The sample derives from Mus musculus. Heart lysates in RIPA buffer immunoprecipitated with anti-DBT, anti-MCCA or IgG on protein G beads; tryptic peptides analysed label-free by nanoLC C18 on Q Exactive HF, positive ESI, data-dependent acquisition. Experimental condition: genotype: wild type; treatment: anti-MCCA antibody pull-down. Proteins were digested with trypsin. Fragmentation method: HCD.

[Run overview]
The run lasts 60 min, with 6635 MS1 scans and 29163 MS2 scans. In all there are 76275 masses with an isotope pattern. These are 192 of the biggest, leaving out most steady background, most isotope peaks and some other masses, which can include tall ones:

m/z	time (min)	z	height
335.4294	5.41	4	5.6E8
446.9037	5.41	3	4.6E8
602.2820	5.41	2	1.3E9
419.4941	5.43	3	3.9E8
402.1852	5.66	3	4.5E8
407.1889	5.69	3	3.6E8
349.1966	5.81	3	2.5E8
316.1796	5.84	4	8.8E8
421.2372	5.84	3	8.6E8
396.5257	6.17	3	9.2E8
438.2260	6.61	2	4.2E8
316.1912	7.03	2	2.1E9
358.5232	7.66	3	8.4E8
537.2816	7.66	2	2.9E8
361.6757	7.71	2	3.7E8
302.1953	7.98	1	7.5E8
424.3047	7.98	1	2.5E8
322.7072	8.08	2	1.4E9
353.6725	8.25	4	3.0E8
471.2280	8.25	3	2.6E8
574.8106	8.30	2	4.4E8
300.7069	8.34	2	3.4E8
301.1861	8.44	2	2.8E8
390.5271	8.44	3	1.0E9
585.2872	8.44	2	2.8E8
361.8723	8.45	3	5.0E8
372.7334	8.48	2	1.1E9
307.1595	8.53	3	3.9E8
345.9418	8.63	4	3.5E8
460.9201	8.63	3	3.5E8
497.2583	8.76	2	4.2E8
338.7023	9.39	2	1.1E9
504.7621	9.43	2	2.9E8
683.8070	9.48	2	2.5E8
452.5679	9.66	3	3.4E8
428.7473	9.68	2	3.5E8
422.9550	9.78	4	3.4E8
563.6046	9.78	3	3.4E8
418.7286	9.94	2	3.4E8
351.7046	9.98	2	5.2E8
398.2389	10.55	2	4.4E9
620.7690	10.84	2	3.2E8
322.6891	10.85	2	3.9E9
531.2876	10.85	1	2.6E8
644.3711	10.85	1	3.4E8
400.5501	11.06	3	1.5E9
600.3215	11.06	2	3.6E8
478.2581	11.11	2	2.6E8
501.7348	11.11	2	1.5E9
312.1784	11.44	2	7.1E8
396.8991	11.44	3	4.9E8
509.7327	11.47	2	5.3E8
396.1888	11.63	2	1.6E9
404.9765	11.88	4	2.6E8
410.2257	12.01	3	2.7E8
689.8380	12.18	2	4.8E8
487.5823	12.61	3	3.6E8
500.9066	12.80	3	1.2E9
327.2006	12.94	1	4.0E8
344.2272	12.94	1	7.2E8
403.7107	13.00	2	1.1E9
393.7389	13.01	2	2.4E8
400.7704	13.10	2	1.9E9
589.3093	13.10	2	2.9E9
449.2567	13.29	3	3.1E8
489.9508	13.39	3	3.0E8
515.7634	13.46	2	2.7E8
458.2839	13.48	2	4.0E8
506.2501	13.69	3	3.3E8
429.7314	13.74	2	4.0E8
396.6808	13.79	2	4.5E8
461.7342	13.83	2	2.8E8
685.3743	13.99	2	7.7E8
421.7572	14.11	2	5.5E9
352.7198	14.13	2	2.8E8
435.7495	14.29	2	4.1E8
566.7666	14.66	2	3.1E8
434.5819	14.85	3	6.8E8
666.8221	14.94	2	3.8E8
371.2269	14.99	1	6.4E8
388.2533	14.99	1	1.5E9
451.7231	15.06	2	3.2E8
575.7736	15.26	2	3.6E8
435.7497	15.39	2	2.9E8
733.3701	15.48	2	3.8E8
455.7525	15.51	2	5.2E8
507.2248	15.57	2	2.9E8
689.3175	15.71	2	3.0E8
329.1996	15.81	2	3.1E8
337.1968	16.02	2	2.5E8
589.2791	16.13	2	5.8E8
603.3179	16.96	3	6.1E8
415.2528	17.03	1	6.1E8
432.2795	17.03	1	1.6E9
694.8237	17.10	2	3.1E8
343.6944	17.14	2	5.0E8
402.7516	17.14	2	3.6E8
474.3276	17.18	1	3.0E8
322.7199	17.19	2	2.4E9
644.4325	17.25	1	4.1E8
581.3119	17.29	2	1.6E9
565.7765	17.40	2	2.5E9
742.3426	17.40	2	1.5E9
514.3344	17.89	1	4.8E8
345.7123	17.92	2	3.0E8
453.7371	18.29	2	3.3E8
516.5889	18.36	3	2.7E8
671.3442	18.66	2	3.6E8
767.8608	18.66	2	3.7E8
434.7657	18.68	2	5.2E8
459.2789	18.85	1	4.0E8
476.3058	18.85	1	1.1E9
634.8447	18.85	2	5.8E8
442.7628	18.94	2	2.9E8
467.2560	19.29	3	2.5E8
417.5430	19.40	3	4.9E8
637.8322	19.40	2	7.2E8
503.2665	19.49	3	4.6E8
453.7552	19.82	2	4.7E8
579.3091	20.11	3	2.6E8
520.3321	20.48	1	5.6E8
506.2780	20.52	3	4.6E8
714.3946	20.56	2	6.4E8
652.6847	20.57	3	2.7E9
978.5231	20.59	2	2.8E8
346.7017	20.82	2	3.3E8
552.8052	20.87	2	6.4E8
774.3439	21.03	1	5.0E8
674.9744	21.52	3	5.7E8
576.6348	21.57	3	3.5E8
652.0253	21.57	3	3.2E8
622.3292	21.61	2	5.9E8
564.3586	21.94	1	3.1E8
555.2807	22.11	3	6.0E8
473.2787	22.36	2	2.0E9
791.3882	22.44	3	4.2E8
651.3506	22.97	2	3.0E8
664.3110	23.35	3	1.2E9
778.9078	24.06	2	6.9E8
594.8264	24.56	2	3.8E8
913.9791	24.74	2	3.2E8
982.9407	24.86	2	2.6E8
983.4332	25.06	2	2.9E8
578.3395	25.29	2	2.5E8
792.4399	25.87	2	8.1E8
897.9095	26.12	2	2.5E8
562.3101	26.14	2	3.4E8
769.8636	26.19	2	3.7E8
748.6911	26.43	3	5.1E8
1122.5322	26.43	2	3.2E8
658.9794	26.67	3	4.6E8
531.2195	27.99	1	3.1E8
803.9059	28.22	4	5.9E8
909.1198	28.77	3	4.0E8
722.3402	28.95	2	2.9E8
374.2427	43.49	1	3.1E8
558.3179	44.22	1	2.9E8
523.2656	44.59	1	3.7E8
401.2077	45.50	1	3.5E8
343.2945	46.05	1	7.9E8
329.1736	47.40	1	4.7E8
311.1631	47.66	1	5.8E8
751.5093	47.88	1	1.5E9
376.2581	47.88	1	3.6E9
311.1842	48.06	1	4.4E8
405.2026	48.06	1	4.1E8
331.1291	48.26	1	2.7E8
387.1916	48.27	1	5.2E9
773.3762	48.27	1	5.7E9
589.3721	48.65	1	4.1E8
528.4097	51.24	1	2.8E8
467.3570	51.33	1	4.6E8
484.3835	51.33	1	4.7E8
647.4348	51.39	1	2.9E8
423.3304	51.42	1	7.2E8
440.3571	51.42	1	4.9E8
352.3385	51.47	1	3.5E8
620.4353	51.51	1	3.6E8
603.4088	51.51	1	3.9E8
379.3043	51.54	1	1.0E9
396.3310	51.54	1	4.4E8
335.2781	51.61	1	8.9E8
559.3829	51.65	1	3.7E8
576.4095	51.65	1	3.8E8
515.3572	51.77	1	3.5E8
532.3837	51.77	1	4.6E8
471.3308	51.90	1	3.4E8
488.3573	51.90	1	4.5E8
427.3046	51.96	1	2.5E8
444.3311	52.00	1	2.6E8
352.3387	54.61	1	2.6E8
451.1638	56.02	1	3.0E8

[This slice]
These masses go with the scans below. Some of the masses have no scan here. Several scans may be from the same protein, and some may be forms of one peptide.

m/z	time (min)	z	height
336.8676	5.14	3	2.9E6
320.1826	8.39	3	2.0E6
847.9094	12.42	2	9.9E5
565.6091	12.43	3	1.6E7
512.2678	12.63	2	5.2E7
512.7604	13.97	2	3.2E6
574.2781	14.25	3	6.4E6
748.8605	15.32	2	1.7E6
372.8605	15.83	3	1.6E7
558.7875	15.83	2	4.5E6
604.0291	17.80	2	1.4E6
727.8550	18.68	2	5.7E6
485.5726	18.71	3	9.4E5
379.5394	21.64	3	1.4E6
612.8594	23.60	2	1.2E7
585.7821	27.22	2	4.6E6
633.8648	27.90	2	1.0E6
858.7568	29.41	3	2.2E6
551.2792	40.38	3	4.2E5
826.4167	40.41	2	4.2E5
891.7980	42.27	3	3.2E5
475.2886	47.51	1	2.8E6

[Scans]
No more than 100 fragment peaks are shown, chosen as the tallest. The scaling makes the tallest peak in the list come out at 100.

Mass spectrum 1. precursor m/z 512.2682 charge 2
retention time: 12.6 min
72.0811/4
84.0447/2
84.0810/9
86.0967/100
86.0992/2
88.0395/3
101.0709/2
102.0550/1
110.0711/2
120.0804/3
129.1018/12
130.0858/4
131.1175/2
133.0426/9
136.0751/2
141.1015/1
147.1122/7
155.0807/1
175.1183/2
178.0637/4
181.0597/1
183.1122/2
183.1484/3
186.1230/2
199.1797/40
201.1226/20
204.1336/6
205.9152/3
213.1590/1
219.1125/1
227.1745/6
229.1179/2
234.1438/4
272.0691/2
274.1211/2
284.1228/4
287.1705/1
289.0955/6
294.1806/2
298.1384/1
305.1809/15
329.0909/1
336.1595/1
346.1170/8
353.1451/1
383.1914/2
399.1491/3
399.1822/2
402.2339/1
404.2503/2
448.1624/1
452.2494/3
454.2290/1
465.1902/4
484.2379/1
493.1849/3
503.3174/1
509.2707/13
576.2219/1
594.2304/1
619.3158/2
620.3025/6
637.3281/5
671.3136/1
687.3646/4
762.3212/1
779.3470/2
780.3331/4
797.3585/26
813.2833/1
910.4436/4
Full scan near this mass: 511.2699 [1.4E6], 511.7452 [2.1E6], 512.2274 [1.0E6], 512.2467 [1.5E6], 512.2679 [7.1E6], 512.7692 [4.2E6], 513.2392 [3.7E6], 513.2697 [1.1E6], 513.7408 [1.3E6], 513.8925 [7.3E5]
Peak identities: y1 +K 147.1122 | y2 +G 204.1336 | y3 +T 305.1809 | y4 +F 452.2494 | y5 +G 509.2707 | y6 +Q 637.3281 | y7 +C[Carbamidomethyl] 797.3585 | y7(2+) 399.1822 | y8 +I 910.4436 | b2 +II 227.1745 | y1-H2O 129.1018 | y1-NH3 130.0858 | y2-H2O 186.1230 | y3-H2O 287.1705 | y6-H2O 619.3158 | y6-NH3 620.3025 | y7-H2O 779.3470 | y7-NH3 780.3331 | a2 199.1797 | internal-IC[Carbamidomethyl] 274.1211 | internal-C[Carbamidomethyl]Q 289.0955 | internal-C[Carbamidomethyl]QG 346.1170 | internal-C[Carbamidomethyl]QGF 493.1849 | imm(Q-NH3) 84.0447 | imm(K-NH3) 84.0810 | imm(L/I) 86.0967 | imm(Q) 101.0709 | imm(F) 120.0804 | imm(C(cam)) 133.0426
Shortlist:
1. IIC[Carbamidomethyl]QGFTGK - confident
Source protein: Succinate--CoA ligase [ADP/GDP-forming] subunit alpha, mitochondrial (Suclg1, Q9WUM5)

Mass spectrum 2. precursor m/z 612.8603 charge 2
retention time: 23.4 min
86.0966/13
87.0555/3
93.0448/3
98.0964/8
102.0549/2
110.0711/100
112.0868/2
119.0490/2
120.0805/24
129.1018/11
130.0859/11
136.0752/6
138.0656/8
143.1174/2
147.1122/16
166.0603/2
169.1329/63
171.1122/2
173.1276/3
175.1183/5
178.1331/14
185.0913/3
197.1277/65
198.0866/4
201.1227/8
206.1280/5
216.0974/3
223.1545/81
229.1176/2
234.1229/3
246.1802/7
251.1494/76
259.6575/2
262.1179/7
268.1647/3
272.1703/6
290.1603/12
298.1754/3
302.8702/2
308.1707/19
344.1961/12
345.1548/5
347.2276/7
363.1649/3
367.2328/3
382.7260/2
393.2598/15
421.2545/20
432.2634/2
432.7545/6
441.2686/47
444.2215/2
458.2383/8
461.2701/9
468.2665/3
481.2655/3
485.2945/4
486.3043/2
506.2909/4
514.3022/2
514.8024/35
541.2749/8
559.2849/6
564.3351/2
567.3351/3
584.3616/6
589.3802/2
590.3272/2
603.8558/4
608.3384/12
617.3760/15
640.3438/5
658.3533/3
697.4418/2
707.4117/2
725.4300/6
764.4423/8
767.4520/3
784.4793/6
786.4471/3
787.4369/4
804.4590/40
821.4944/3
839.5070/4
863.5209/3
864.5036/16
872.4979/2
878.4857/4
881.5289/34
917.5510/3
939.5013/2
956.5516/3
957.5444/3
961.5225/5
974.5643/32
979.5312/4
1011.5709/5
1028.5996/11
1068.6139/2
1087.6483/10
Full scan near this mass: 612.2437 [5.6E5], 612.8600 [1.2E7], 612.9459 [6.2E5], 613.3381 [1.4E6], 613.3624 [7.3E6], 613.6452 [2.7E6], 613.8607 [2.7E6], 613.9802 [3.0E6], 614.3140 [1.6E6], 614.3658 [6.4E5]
Peak identities: y1 +K 147.1122 | y2 +V 246.1802 | y3 +T 347.2276 | y4 +N 461.2701 | y5 +F 608.3384 | y6 +V 707.4117 | y7 +P 804.4590 | y8 +L 917.5510 | y9 +G 974.5643 | y10 +L 1087.6483 | b2 +HL 251.1494 | b3 +G 308.1707 | b4 +L 421.2545 | b5(2+) +P 259.6575 | b6 +V 617.3760 | b7 +F 764.4423 | b7(2+) 382.7260 | b8 +N 878.4857 | b9 +T 979.5312 | y1-H2O 129.1018 | y1-NH3 130.0859 | y5-H2O 590.3272 | y7-H2O 786.4471 | y7-NH3 787.4369 | y9-H2O 956.5516 | y9-NH3 957.5444 | b3-H2O 290.1603 | b9-H2O 961.5225 | b9-H2O(2+) 481.2655 | a2 223.1545 | a4 393.2598 | a6 589.3802 | parent-H2O(2+) 603.8558 | internal-LG-CO 143.1174 | internal-PV-CO 169.1329 | internal-LG 171.1122 | internal-TV-CO 173.1276 | internal-PV 197.1277 | internal-NT-H2O 198.0866 | internal-TV 201.1227 | internal-NT 216.0974 | internal-FN-CO 234.1229 | internal-FN 262.1179 | internal-GLP 268.1647 | internal-PVF 344.1961 | internal-FNT-H2O 345.1548 | internal-FNT 363.1649 | internal-GLPV 367.2328 | internal-PVFN 458.2383 | internal-PVFNT 559.2849 | internal-PVFNTV 658.3533 | imm(L/I) 86.0966 | imm(N) 87.0555 | imm(H) 110.0711 | imm(F) 120.0805
Shortlist:
1. HLGLPVFNTVK - confident
Source protein: Succinate--CoA ligase [ADP/GDP-forming] subunit alpha, mitochondrial (Suclg1, Q9WUM5)

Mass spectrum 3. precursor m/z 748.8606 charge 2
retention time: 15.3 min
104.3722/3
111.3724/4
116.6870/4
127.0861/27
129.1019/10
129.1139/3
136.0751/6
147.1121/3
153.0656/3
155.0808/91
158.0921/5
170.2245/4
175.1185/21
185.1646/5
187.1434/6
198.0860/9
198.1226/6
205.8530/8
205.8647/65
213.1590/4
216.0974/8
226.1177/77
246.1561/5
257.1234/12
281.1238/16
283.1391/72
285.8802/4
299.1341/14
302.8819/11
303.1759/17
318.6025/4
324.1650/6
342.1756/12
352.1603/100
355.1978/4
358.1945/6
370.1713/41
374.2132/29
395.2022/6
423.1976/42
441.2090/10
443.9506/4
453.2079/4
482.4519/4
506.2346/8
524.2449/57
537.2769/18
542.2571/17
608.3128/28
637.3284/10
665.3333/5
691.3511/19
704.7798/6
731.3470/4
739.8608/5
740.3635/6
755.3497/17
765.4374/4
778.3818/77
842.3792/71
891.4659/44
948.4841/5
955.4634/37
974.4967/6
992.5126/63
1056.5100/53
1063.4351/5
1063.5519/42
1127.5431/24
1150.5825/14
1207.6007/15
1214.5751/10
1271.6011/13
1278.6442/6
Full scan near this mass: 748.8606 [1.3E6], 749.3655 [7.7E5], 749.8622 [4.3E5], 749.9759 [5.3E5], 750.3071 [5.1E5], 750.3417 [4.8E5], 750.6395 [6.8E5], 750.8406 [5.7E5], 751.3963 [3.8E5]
Peak identities: y1 +R 175.1185 | y2 +A 246.1561 | y3 +G 303.1759 | y4 +A 374.2132 | y5 +Y 537.2769 | y6 +A 608.3128 | y7 +M[Oxidation] 755.3497 | y8 +S 842.3792 | y9 +L 955.4634 | y10 +T 1056.5100 | y11 +A 1127.5431 | y12 +S 1214.5751 | y13 +G 1271.6011 | b2 +[Delta:H(2)C(2)]-AG 155.0808 | b3 +A 226.1177 | b4 +G 283.1391 | b5 +S 370.1713 | b6 +A 441.2090 | b7 +T 542.2571 | y1-NH3 158.0921 | y7-CH4SO 691.3511 | y8-CH4SO 778.3818 | y9-CH4SO 891.4659 | y10-CH4SO 992.5126 | y11-CH4SO 1063.5519 | y12-CH4SO 1150.5825 | y13-CH4SO 1207.6007 | y14-CH4SO 1278.6442 | b5-H2O 352.1603 | b6-H2O 423.1976 | b7-H2O 524.2449 | b8-H2O 637.3284 | a2 127.0861 | a3 198.1226 | a5 342.1756 | parent-H2O(2+) 739.8608 | internal-AGS-H2O 198.0860 | internal-AGS 216.0974 | imm(R) 129.1139 | imm(Y) 136.0751 | parent-H2O(2+) M+1 740.3635
Shortlist:
1. [Delta:H(2)C(2)]-AGAGSATLSM[Oxidation]AYAGAR - probable
Source protein: Malate dehydrogenase, mitochondrial (Mdh2, P08249)

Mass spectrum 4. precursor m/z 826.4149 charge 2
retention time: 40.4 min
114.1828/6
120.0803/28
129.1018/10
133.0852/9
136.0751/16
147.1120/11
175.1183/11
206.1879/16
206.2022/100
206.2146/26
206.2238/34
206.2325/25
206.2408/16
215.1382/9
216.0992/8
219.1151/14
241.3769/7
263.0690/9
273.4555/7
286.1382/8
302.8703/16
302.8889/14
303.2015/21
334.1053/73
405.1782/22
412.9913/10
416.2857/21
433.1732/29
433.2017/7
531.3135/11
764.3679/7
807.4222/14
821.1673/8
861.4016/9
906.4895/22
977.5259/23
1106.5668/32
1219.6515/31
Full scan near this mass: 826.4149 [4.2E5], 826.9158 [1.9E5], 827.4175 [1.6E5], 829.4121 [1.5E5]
Peak identities: y1 +K 147.1120 | y3 +GV 303.2015 | y4 +L 416.2857 | y5 +D 531.3135 | y7 +FE 807.4222 | y8 +V 906.4895 | y9 +A 977.5259 | y10 +E 1106.5668 | y11 +I 1219.6515 | b3 +ADM[Oxidation] 334.1053 | b4 +V 433.1732 | y1-H2O 129.1018 | a4 405.1782 | internal-DM[Oxidation] 263.0690 | internal-DLG 286.1382 | imm(F) 120.0803
Shortlist:
1. ADM[Oxidation]VIEAVFEDLGVK - confident
Source protein: Trifunctional enzyme subunit alpha, mitochondrial (Hadha, Q8BMS1)

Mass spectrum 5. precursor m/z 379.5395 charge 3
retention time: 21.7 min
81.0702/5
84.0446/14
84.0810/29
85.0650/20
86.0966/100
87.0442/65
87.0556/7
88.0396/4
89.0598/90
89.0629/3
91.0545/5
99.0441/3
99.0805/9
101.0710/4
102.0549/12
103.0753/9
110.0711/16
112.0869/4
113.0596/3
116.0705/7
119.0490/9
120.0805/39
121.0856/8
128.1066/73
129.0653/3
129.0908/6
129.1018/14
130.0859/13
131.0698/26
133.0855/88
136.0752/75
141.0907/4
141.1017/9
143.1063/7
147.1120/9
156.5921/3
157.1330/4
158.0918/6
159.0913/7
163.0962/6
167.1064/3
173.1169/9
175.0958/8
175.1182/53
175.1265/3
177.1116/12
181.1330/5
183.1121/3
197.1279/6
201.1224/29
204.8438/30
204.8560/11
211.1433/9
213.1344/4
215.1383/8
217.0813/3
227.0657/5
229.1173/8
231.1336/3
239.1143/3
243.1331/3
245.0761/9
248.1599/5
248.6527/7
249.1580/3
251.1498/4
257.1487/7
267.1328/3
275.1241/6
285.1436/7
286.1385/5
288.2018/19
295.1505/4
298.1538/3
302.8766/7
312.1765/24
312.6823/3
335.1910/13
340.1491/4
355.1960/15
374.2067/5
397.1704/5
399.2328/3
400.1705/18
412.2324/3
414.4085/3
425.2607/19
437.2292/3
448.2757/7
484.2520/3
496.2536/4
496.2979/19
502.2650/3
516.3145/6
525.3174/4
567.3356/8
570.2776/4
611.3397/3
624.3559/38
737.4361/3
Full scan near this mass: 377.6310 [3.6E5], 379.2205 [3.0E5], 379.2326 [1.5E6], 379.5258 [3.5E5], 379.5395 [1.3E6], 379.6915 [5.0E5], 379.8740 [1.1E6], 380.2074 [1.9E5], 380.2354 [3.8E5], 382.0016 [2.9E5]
Peak identities: y1 +R 175.1182 | y2 +H 312.1765 | y2(2+) 156.5921 | y3 +L 425.2607 | y3(2+) 213.1344 | y4 +A 496.2979 | y4(2+) 248.6527 | y5 +A 567.3356 | y6 +G 624.3559 | y6(2+) 312.6823 | y7 +L 737.4361 | b2 +[Acetyl]-LE 285.1436 | b3 +D 400.1705 | b5 +LG 570.2776 | y1-NH3 158.0918 | y2-NH3 295.1505 | b2-H2O 267.1328 | a1 128.1066 | a2 257.1487 | internal-DLG 286.1385 | imm(E-H2O) 84.0446 | imm(L/I) 86.0966 | imm(D) 88.0396 | imm(E) 102.0549 | imm(H) 110.0711 | imm(R-NH3) 112.0869
Shortlist:
1. [Acetyl]-LEDLGAALHR - probable
Source protein: Inactive ADP-ribosyltransferase ARH2 (Adprhl1, Q8BGK2)

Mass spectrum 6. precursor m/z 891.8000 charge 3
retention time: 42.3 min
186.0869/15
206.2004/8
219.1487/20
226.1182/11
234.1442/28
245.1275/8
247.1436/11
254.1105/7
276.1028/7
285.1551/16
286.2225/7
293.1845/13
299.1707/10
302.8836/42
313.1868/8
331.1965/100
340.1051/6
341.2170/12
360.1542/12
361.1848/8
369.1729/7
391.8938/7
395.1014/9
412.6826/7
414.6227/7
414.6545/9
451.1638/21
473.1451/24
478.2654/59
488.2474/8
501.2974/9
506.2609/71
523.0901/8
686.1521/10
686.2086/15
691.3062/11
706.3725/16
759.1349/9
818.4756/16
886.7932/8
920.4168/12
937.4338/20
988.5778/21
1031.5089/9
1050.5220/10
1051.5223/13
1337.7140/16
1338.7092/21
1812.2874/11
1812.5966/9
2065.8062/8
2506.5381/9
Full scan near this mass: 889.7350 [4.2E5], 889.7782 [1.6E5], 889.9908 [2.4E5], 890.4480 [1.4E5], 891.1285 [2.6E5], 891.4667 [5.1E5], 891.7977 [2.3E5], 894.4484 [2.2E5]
Peak identities: y2 +SK 234.1442 | y3 +P 331.1965 | y4 +F 478.2654 | y7 +NLL 818.4756 | y9 +GL 988.5778 | y12 +DSF 1337.7140 | b2 +VF 247.1436 | b3 +N 361.1848 | b8 937.4338 | b9 +I 1050.5220 | y3-H2O 313.1868 | b8-NH3 920.4168 | a2 219.1487 | internal-GQV 285.1551 | internal-IGQ 299.1707 | internal-LNL 341.2170 | b9 M+1 1051.5223 | y12 M+1 1338.7092
Shortlist:
1. VFNSTM[Oxidation]QLIGQVDSFGLNLLFPSK as its M+2 isotope - probable
Source protein: E3 ubiquitin-protein ligase NHLRC1 (Nhlrc1, Q8BR37)

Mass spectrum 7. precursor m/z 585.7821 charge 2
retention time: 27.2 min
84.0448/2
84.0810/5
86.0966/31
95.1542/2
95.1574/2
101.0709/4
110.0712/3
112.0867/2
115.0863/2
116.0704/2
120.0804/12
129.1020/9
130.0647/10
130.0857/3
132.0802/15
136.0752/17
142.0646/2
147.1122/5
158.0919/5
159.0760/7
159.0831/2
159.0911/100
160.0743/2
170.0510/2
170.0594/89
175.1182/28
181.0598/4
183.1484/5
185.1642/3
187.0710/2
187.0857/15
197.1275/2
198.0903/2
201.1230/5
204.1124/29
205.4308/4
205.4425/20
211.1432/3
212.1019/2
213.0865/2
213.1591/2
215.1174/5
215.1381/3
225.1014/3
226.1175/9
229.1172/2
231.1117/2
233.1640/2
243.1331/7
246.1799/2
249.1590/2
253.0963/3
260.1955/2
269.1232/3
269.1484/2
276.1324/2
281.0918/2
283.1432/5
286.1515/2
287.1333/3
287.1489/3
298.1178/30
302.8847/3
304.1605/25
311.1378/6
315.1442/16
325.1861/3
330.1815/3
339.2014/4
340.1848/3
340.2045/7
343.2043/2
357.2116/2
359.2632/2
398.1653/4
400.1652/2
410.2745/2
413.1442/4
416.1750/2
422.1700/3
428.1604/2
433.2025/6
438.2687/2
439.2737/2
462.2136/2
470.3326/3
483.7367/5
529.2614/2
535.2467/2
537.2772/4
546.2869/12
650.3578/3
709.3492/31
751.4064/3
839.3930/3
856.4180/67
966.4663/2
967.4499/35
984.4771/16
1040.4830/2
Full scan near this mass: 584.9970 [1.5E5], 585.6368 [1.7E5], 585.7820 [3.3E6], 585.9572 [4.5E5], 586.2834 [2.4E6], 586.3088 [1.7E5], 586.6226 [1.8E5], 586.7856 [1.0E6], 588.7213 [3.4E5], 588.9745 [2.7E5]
Peak identities: y1 +R 175.1182 | y2 +E 304.1605 | y3 +E 433.2025 | y4 +L 546.2869 | y5 +Y 709.3492 | y6 +F 856.4180 | y7 +Q 984.4771 | b2 +WQ 315.1442 | b3 +F 462.2136 | y1-NH3 158.0919 | y2-H2O 286.1515 | y2-NH3 287.1333 | y3-NH3 416.1750 | y4-NH3 529.2614 | y6-NH3 839.3930 | y7-H2O 966.4663 | y7-NH3 967.4499 | y7-H2O(2+) 483.7367 | b2-NH3 298.1178 | a2 287.1489 | internal-LE-CO 215.1381 | internal-LE 243.1331 | internal-QF 276.1324 | internal-FY-CO 283.1432 | internal-FY 311.1378 | imm(E-H2O) 84.0448 | imm(L/I) 86.0966 | imm(Q) 101.0709 | imm(R-NH3) 112.0867 | imm(F) 120.0804 | imm(Y) 136.0752 | imm(W) 159.0911
Shortlist:
1. WQFYLEER - confident
Source protein: Inactive ADP-ribosyltransferase ARH2 (Adprhl1, Q8BGK2)

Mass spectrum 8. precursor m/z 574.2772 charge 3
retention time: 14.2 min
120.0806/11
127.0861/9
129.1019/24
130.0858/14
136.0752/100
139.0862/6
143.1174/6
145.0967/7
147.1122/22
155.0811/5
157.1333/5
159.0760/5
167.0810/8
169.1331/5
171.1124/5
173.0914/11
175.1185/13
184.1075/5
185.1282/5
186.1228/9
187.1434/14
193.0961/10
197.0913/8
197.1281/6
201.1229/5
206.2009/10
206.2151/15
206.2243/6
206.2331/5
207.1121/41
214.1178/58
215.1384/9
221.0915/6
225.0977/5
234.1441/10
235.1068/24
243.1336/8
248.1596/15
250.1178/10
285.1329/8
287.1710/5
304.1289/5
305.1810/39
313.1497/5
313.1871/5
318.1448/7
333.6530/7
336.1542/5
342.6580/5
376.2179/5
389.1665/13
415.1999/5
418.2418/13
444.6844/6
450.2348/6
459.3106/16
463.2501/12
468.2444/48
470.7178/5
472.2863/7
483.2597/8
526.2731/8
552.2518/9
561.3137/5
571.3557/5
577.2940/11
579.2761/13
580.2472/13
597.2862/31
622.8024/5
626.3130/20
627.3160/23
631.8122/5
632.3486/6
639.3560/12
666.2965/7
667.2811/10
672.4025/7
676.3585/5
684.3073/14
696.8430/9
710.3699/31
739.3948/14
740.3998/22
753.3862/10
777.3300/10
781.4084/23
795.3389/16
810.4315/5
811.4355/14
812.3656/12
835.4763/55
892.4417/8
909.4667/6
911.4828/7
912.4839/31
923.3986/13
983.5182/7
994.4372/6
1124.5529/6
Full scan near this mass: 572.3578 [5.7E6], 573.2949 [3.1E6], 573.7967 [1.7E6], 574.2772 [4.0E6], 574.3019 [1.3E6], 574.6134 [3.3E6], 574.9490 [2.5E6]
Peak identities: y1 +K 147.1122 | y2 +T 248.1596 | y3 +G 305.1810 | y4 +Y 468.2444 | y6 +LE 710.3699 | y7 +A 781.4084 | y8 +Q 909.4667 | b1 +[Delta:H(2)C(2)]-Q 155.0811 | b3 +GT 313.1497 | b6 +FHS 684.3073 | b6(2+) 342.6580 | b7 +Q 812.3656 | b8(2+) +Q 470.7178 | b10 +AL 1124.5529 | y1-H2O 129.1019 | y1-NH3 130.0858 | y3-H2O 287.1710 | y4-H2O 450.2348 | y8-NH3 892.4417 | y11-NH3(2+) 622.8024 | b5-NH3 580.2472 | b6-H2O 666.2965 | b6-NH3 667.2811 | b6-H2O(2+) 333.6530 | b7-NH3 795.3389 | b8-NH3 923.3986 | b9-NH3 994.4372 | a1 127.0861 | a2 184.1075 | internal-QAL 313.1871 | imm(F) 120.0806 | imm(Y) 136.0752
Shortlist:
1. [Delta:H(2)C(2)]-QGTFHSQQALEYGTK - probable
Source protein: Succinate--CoA ligase [ADP/GDP-forming] subunit alpha, mitochondrial (Suclg1, Q9WUM5)

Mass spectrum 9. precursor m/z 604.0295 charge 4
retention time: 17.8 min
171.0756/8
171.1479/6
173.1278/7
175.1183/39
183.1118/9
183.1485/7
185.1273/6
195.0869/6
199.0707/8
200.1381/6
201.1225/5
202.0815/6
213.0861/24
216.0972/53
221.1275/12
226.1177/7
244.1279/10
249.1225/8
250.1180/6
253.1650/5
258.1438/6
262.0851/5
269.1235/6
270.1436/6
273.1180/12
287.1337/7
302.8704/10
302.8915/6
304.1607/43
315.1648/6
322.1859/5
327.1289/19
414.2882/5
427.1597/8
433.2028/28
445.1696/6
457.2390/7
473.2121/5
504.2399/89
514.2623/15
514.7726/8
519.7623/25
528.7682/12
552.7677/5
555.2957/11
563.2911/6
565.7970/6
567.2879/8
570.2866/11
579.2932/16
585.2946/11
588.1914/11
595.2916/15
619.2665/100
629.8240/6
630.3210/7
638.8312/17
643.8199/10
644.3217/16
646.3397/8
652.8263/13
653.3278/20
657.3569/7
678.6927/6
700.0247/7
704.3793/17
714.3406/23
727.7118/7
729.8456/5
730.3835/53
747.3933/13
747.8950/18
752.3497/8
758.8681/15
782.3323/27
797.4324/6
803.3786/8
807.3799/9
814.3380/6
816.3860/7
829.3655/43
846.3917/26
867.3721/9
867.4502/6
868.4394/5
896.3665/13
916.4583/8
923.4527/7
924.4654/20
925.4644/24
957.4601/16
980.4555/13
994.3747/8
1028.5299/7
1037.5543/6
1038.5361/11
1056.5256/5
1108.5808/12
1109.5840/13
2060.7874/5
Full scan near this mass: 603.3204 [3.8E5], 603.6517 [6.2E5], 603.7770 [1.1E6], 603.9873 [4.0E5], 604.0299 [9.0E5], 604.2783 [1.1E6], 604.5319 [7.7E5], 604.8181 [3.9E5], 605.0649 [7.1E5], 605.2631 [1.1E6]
Peak identities: y1 +R 175.1183 | y2 +E 304.1607 | y3 +E 433.2028 | y4 +A 504.2399 | y5 +D 619.2665 | y6 +Y 782.3323 | y7 +N 896.3665 | b4 514.2623 | b5 +A 585.2946 | b6 +E 714.3406 | b7 +D 829.3655 | b8 +K 957.4601 | b9 +V 1056.5256 | b9(2+) 528.7682 | b10(2+) +T 579.2932 | b11(2+) +F 652.8263 | b13(2+) +PD 758.8681 | y2-NH3 287.1337 | y8-NH3 994.3747 | b2-NH3 253.1650 | b4-NH3(2+) 249.1225 | b5-H2O 567.2879 | b9-H2O(2+) 519.7623 | b10-H2O(2+) 570.2866 | b11-H2O(2+) 643.8199 | b14-NH3(2+) 807.3799 | a9 1028.5299 | internal-VT-CO 173.1278 | internal-VT-H2O 183.1118 | internal-VT 201.1225 | internal-PD 213.0861 | internal-DK 244.1279 | internal-PDN 327.1289 | b11-H2O(2+) M+1 644.3217 | b11(2+) M+1 653.3278
Shortlist:
1. IREDAEDKVTFPDNYDAEER as its M+1 isotope - confident
Source protein: Inactive ADP-ribosyltransferase ARH2 (Adprhl1, Q8BGK2)

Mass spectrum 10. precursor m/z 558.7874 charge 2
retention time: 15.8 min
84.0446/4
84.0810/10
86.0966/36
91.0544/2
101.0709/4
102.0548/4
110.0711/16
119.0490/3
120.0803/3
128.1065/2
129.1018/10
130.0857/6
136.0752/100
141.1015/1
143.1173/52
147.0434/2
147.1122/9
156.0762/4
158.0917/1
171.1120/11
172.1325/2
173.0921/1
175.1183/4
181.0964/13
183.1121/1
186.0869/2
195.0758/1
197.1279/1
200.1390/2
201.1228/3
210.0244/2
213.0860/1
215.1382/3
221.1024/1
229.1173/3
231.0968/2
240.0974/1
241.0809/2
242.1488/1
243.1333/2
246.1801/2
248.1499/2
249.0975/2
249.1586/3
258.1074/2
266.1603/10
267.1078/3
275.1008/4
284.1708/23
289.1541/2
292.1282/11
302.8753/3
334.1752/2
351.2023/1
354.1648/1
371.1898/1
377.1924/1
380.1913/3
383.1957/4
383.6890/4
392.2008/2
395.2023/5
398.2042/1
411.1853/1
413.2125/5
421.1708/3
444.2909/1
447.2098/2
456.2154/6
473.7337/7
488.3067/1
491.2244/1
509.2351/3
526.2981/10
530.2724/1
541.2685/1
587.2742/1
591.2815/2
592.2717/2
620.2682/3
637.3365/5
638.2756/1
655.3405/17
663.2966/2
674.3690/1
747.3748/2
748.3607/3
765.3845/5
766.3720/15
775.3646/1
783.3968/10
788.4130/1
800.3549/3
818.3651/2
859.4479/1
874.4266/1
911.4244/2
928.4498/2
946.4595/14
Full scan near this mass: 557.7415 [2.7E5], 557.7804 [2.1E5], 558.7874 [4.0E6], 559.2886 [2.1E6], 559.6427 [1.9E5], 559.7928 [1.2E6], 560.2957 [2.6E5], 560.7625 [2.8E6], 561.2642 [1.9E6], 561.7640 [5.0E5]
Peak identities: y1 +K 147.1122 | y2 +H 284.1708 | y3 +E 413.2125 | y4 +L 526.2981 | y5 +E 655.3405 | y6 +Q 783.3968 | y6(2+) 392.2008 | y7 +Y 946.4595 | y7(2+) 473.7337 | y8(2+) +L 530.2724 | b2 +GL 171.1120 | b3 +Y 334.1752 | y1-H2O 129.1018 | y1-NH3 130.0857 | y2-H2O 266.1603 | y3-H2O 395.2023 | y6-H2O 765.3845 | y6-NH3 766.3720 | y6-H2O(2+) 383.1957 | y6-NH3(2+) 383.6890 | y7-H2O 928.4498 | a2 143.1173 | internal-EL-CO 215.1382 | internal-QE-H2O 240.0974 | internal-EL 243.1333 | internal-EH-H2O 249.0975 | internal-QE 258.1074 | internal-EH 267.1078 | internal-YQ 292.1282 | internal-QEL 371.1898 | internal-LEH 380.1913 | internal-YQE 421.1708 | internal-ELEH 509.2351 | imm(E-H2O) 84.0446 | imm(K-NH3) 84.0810 | imm(L/I) 86.0966 | imm(Q) 101.0709 | imm(E) 102.0548 | imm(H) 110.0711 | imm(Y) 136.0752
Shortlist:
1. GLYQELEHK - confident
Source protein: Inactive ADP-ribosyltransferase ARH2 (Adprhl1, Q8BGK2)

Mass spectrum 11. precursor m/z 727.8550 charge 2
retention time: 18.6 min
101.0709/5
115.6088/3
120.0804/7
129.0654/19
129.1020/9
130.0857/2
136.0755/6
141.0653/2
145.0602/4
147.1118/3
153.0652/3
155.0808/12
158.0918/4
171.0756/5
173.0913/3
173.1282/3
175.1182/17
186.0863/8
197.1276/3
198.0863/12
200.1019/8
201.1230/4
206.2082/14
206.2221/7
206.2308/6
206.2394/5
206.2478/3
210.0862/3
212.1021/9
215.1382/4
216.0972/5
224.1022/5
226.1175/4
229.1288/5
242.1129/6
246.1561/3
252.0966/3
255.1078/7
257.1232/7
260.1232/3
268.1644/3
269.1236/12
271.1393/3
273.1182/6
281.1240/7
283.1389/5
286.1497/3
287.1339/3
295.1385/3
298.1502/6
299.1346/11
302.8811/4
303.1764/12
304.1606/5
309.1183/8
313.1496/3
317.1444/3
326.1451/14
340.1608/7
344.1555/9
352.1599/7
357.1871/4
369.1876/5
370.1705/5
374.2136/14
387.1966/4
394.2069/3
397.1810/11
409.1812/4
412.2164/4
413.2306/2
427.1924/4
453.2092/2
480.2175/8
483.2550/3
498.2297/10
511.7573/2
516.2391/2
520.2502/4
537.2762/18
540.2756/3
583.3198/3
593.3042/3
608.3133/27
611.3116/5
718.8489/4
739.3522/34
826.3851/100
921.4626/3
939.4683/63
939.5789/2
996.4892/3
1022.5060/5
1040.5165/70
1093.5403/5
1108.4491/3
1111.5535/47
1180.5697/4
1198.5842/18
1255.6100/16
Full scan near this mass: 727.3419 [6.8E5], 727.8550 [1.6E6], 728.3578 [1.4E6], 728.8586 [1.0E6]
Against scan 3, the neutral mass is about 42.01 Da lighter. Shared peaks include that scan's y1, y2, y3, y4, y5 and y6.
Peak identities: y1 +R 175.1182 | y2 +A 246.1561 | y3 +G 303.1764 | y4 +A 374.2136 | y5 +Y 537.2762 | y6 +A 608.3133 | y7 +M 739.3522 | y8 +S 826.3851 | y9 +L 939.4683 | y10 +T 1040.5165 | y11 +A 1111.5535 | y12 +S 1198.5842 | y13 +G 1255.6100 | b2 +AG 129.0654 | b3 +A 200.1019 | b4 +G 257.1232 | b5 +S 344.1555 | b7 +AT 516.2391 | y1-NH3 158.0918 | y2-NH3 229.1288 | y3-NH3 286.1497 | y4-NH3 357.1871 | y5-NH3 520.2502 | y9-H2O 921.4626 | y10-H2O 1022.5060 | y10-H2O(2+) 511.7573 | y11-H2O 1093.5403 | y12-H2O 1180.5697 | b5-H2O 326.1451 | b6-H2O 397.1810 | b7-H2O 498.2297 | b8-H2O 611.3116 | a2 101.0709 | parent-H2O(2+) 718.8489 | internal-GS 145.0602 | internal-AT-H2O 155.0808 | internal-AT 173.0913 | internal-LS-CO 173.1282 | internal-GAG 186.0863 | internal-TL-H2O 197.1276 | internal-AGS-H2O 198.0863 | internal-LS 201.1230 | internal-TL 215.1382 | internal-AGS 216.0972 | internal-SAT-H2O 242.1129 | internal-SAT 260.1232 | internal-GAGS 273.1182 | internal-AGSA 287.1339 | internal-GSAT 317.1444 | imm(Y) 136.0755
Shortlist:
1. AGAGSATLSMAYAGAR - confident
Source protein: Malate dehydrogenase, mitochondrial (Mdh2, P08249)

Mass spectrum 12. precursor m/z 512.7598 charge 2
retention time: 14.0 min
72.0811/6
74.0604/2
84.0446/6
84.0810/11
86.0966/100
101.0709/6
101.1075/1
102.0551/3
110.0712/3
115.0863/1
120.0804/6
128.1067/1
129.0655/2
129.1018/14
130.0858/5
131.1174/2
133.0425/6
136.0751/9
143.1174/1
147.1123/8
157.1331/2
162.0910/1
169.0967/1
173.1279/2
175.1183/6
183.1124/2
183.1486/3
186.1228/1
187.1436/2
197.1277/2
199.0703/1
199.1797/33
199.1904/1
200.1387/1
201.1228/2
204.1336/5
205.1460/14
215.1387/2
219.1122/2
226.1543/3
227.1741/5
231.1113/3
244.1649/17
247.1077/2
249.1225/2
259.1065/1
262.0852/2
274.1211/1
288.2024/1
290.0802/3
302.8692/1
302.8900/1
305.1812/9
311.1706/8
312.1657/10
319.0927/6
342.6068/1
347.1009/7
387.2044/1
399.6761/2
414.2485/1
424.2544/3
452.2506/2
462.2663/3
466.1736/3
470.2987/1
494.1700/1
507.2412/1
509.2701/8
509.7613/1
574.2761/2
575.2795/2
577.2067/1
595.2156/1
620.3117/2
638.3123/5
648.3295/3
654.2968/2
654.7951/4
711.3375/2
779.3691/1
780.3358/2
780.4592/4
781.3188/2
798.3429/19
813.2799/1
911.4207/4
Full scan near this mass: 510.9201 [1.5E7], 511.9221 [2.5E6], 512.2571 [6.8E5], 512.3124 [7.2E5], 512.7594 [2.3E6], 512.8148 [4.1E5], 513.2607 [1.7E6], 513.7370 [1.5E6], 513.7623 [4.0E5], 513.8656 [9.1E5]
Compared with scan 1, this peptide measures about 0.98 Da heavier. Recurring here: scan 1's b2, y1, y2, y3, y4 and y5. Shifted by that mass, divided by the ion's charge: that scan's y6 to 638.3123, y7 to 798.3429, y7(2+) to 399.6761, y8 to 911.4207.
Peak identities: y1 +K 147.1123 | y2 +G 204.1336 | y3 +T 305.1812 | y4 +F 452.2506 | y5 +G 509.2701 | y6 +Q[Deamidated] 638.3123 | y7 +C[Carbamidomethyl] 798.3429 | y7(2+) 399.6761 | y8 +I 911.4207 | b2 +II 227.1741 | b3 +C[Carbamidomethyl] 387.2044 | y1-H2O 129.1018 | y1-NH3 130.0858 | y2-H2O 186.1228 | y7-H2O 780.3358 | y7-NH3 781.3188 | a2 199.1797 | internal-FT-H2O 231.1113 | internal-FT 249.1225 | internal-C[Carbamidomethyl]Q[Deamidated]-CO 262.0852 | internal-IC[Carbamidomethyl] 274.1211 | internal-C[Carbamidomethyl]Q[Deamidated] 290.0802 | internal-C[Carbamidomethyl]Q[Deamidated]G 347.1009 | internal-C[Carbamidomethyl]Q[Deamidated]GF 494.1700 | imm(T) 74.0604 | imm(K-NH3) 84.0810 | imm(L/I) 86.0966 | imm(K) 101.1075 | imm(F) 120.0804 | imm(C(cam)) 133.0425
Shortlist:
1. IIC[Carbamidomethyl]Q[Deamidated]GFTGK - confident
Source protein: Succinate--CoA ligase [ADP/GDP-forming] subunit alpha, mitochondrial (Suclg1, Q9WUM5)

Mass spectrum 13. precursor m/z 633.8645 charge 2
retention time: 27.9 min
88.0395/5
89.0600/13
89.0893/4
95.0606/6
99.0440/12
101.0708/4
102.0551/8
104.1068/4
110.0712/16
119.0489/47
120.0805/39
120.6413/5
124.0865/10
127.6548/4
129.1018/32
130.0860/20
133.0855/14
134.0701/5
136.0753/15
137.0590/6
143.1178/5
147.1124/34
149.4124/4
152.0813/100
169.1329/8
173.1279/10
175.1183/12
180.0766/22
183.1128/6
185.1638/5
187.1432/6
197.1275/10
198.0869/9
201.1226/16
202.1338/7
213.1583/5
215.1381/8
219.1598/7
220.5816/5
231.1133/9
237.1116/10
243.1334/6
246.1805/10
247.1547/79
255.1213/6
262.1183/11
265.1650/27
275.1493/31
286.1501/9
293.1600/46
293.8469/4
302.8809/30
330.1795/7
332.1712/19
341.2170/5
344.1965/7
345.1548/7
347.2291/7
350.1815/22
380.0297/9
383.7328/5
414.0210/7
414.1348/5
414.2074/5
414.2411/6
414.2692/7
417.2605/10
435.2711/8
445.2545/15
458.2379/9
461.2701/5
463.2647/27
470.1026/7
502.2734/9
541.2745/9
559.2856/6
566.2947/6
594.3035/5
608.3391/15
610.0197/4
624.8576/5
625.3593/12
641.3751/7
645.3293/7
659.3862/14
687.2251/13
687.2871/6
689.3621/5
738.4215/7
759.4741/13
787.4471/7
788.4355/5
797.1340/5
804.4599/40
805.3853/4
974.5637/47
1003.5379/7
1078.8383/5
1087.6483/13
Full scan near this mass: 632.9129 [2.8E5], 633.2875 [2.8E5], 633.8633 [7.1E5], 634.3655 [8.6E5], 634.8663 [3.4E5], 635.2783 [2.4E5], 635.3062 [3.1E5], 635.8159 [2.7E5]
Relative to scan 2, this peptide measures about 42.01 Da heavier. Recurring here: scan 2's y1, y2, y3, y4, y5, y7, y9 and y10. Moved by the same mass: that scan's b2 to 293.1600, b3 to 350.1815, b4 to 463.2647, b6 to 659.3862.
Peak identities: y1 +K 147.1124 | y2 +V 246.1805 | y3 +T 347.2291 | y4 +N 461.2701 | y5 +F 608.3391 | y7 +PV 804.4599 | y9 +GL 974.5637 | y10 +L 1087.6483 | b1 +[Acetyl]-H 180.0766 | b2 +L 293.1600 | b3 +G 350.1815 | b4 +L 463.2647 | b6 +PV 659.3862 | y1-H2O 129.1018 | y1-NH3 130.0860 | b2-H2O 275.1493 | b3-H2O 332.1712 | b4-H2O 445.2545 | b6-H2O 641.3751 | b9-H2O 1003.5379 | b9-H2O(2+) 502.2734 | a1 152.0813 | a2 265.1650 | a4 435.2711 | parent-H2O(2+) 624.8576 | internal-PV-CO 169.1329 | internal-TV-CO 173.1279 | internal-TV-H2O 183.1128 | internal-PV 197.1275 | internal-TV 201.1226 | internal-FN 262.1183 | internal-PVF 344.1965 | internal-PVFN 458.2379 | internal-PVFNT 559.2856 | imm(H) 110.0712 | imm(F) 120.0805
Shortlist:
1. [Acetyl]-HLGLPVFNTVK - probable
Source protein: Succinate--CoA ligase [ADP/GDP-forming] subunit alpha, mitochondrial (Suclg1, Q9WUM5)

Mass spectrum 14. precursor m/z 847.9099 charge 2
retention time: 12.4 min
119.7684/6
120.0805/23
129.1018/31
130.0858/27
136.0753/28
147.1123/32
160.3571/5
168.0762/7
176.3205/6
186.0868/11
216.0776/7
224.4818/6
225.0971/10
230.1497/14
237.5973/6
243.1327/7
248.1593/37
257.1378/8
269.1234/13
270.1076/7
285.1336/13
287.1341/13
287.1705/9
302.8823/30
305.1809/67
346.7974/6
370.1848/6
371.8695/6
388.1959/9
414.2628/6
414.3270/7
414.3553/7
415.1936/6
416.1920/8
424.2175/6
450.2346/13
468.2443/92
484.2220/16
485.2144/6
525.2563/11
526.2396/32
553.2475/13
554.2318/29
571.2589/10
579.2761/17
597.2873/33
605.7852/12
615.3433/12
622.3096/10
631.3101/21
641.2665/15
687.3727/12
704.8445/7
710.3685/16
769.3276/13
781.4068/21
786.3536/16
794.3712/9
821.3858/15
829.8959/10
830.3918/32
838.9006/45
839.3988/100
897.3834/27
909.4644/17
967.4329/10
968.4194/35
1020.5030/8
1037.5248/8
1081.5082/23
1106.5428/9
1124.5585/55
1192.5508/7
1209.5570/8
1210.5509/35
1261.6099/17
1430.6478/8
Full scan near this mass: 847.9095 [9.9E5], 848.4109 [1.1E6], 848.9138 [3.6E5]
Relative to scan 8, this peptide measures about 26.00 Da lighter. Shared peaks include scan 8's y1, y2, y3, y4, y6, y7 and y8. Moved by the same mass: scan 8's b7 to 786.3536.
Peak identities: y1 +K 147.1123 | y2 +T 248.1593 | y3 +G 305.1809 | y4 +Y 468.2443 | y5 +E 597.2873 | y6 +L 710.3685 | y7 +A 781.4068 | y8 +Q 909.4644 | y9 +Q 1037.5248 | y10 +S 1124.5585 | y11 +H 1261.6099 | y11(2+) 631.3101 | y12(2+) +F 704.8445 | b2 +QG 186.0868 | b3 +T 287.1341 | b5 +FH 571.2589 | b7 +SQ 786.3536 | y1-H2O 129.1018 | y1-NH3 130.0858 | y2-H2O 230.1497 | y3-H2O 287.1705 | y4-H2O 450.2346 | y5-H2O 579.2761 | y9-NH3 1020.5030 | y10-H2O 1106.5428 | y11-H2O(2+) 622.3096 | b2-H2O 168.0762 | b3-H2O 269.1234 | b3-NH3 270.1076 | b4-H2O 416.1920 | b5-H2O 553.2475 | b5-NH3 554.2318 | b6-NH3 641.2665 | b7-NH3 769.3276 | b8-NH3 897.3834 | b9-H2O 967.4329 | b9-NH3 968.4194 | b9-H2O(2+) 484.2220 | b10-NH3 1081.5082 | b11-H2O 1209.5570 | b11-NH3 1210.5509 | parent-H2O(2+) 838.9006 | parent-NH3(2+) 839.3988 | internal-HS 225.0971 | internal-LE 243.1327 | internal-FH-CO 257.1378 | internal-FH 285.1336 | internal-SQQA 415.1936 | imm(F) 120.0805 | imm(Y) 136.0753
Shortlist:
1. QGTFHSQQALEYGTK - confident
Source protein: Succinate--CoA ligase [ADP/GDP-forming] subunit alpha, mitochondrial (Suclg1, Q9WUM5)

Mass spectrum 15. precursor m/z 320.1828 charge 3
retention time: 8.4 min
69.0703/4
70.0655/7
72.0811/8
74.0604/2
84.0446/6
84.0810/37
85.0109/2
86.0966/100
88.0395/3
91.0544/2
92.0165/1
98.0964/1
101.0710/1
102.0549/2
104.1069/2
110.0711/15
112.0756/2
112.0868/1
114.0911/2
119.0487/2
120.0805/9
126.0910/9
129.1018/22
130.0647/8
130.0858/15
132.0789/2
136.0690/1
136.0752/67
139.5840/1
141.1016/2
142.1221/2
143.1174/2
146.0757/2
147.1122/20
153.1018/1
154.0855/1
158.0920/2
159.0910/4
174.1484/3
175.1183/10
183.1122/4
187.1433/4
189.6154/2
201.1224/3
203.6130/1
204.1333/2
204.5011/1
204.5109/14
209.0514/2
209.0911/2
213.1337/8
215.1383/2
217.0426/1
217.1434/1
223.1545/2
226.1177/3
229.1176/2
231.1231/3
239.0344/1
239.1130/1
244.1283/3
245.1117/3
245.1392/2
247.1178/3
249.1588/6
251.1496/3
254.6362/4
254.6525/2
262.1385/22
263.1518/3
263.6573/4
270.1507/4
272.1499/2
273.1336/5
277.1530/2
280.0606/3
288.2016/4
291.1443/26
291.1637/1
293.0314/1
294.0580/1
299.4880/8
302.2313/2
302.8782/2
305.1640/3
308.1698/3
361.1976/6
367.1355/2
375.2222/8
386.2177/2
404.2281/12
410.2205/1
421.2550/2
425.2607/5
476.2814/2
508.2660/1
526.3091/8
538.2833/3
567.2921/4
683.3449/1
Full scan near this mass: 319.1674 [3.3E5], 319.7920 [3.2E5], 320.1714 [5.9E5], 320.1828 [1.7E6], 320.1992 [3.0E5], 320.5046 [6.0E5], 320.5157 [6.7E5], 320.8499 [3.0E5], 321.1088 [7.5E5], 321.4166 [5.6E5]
Peak identities: y1 +K 147.1122 | y1(2+) 74.0604 | y2 +D 262.1385 | y3 +I 375.2222 | y4 +Y 538.2833 | b2 +[Acetyl]-KH 308.1698 | b3 +I 421.2550 | y1-H2O 129.1018 | y1-NH3 130.0858 | y2-H2O 244.1283 | y2-NH3 245.1117 | b2-NH3 291.1443 | b2-NH3(2+) 146.0757 | b3-NH3 404.2281 | b4-NH3 567.2921 | a1 143.1174 | internal-ID-CO 201.1224 | internal-HI-CO 223.1545 | internal-ID 229.1176 | internal-IY-CO 249.1588 | internal-HI 251.1496 | internal-IY 277.1530 | imm(K-NH3) 84.0810 | imm(L/I) 86.0966 | imm(D) 88.0395 | imm(H) 110.0711 | imm(Y) 136.0752
Shortlist:
1. [Acetyl]-KHIYIDK - likely
2. K[Acetyl]HIYIDK - unlikely
Source protein: Succinate--CoA ligase [ADP/GDP-forming] subunit alpha, mitochondrial (Suclg1, Q9WUM5)

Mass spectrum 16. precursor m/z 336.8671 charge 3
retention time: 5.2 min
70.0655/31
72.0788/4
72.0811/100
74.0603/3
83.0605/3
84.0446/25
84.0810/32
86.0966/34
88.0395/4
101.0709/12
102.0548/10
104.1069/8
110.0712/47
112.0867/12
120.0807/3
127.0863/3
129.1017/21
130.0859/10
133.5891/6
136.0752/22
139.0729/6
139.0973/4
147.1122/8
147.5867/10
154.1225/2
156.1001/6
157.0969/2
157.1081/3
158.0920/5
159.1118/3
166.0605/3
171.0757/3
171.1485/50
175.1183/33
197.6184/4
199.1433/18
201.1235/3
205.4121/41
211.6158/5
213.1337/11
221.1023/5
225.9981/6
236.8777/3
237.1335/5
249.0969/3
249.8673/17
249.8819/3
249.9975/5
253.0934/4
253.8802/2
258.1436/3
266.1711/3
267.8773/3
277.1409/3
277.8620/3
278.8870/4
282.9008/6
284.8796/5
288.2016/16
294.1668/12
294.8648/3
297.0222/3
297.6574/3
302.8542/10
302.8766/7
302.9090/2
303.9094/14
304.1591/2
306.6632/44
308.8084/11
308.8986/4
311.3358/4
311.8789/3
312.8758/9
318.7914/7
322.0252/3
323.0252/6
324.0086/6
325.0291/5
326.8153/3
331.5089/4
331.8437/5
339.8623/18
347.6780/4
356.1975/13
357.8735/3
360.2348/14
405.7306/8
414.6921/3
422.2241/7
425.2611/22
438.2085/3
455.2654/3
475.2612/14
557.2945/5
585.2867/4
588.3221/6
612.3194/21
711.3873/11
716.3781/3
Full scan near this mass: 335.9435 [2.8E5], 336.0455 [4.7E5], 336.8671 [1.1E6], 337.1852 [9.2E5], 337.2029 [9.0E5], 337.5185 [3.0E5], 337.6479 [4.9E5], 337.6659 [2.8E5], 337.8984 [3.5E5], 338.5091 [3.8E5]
Peak identities: y1 +R 175.1183 | y3 +GK 360.2348 | y4 +D 475.2612 | y5 +H 612.3194 | y5(2+) 306.6632 | y6 +V 711.3873 | y6(2+) 356.1975 | y7(2+) +V 405.7306 | y8(2+) +V 455.2654 | b2 +VV 199.1433 | y1-H2O 157.1081 | y1-NH3 158.0920 | y5-H2O(2+) 297.6574 | a2 171.1485 | internal-HDGK 438.2085 | imm(V) 72.0811 | imm(K-NH3) 84.0810 | imm(D) 88.0395 | imm(H) 110.0712 | imm(R-NH3) 112.0867
Shortlist:
1. VVVVHDGKR - probable
Source protein: E3 ubiquitin-protein ligase NHLRC1 (Nhlrc1, Q8BR37)

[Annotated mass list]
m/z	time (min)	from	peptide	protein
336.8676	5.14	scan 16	VVVVHDGKR	Nhlrc1
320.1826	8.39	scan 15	[Acetyl]-KHIYIDK (site uncertain)	Suclg1
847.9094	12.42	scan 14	QGTFHSQQALEYGTK	Suclg1
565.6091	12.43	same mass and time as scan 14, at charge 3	QGTFHSQQALEYGTK	Suclg1
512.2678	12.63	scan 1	IIC[Carbamidomethyl]QGFTGK	Suclg1
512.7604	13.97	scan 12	IIC[Carbamidomethyl]Q[Deamidated]GFTGK	Suclg1
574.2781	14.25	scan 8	[Delta:H(2)C(2)]-QGTFHSQQALEYGTK	Suclg1
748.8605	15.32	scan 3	[Delta:H(2)C(2)]-AGAGSATLSM[Oxidation]AYAGAR	Mdh2
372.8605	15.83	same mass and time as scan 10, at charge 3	GLYQELEHK	Adprhl1
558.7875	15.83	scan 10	GLYQELEHK	Adprhl1
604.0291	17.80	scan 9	IREDAEDKVTFPDNYDAEER as its M+1 isotope	Adprhl1
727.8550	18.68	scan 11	AGAGSATLSMAYAGAR	Mdh2
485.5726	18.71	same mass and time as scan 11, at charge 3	AGAGSATLSMAYAGAR	Mdh2
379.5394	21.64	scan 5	[Acetyl]-LEDLGAALHR	Adprhl1
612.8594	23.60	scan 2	HLGLPVFNTVK	Suclg1
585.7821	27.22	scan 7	WQFYLEER	Adprhl1
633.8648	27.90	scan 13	[Acetyl]-HLGLPVFNTVK	Suclg1
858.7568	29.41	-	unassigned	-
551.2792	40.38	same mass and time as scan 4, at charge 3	ADM[Oxidation]VIEAVFEDLGVK	Hadha
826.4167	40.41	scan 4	ADM[Oxidation]VIEAVFEDLGVK	Hadha
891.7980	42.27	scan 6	VFNSTM[Oxidation]QLIGQVDSFGLNLLFPSK as its M+2 isotope	Nhlrc1
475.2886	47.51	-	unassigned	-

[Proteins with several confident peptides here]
- Scans 1, 2, 8, 12, 13, 14 and 15: 4 peptides of Succinate--CoA ligase [ADP/GDP-forming] subunit alpha, mitochondrial (Suclg1, Q9WUM5). These scans cover residues 48-54, 58-81 and 95-105 of its 346 residues.
- Scans 5, 7, 9 and 10: 4 peptides of Inactive ADP-ribosyltransferase ARH2 (Adprhl1, Q8BGK2). These scans cover residues 227-234, 236-255, 327-335 and 338-347 of its 353 residues.
- Scans 6 and 16: 2 peptides of E3 ubiquitin-protein ligase NHLRC1 (Nhlrc1, Q8BR37). These scans cover residues 143-151 and 299-322 of its 401 residues.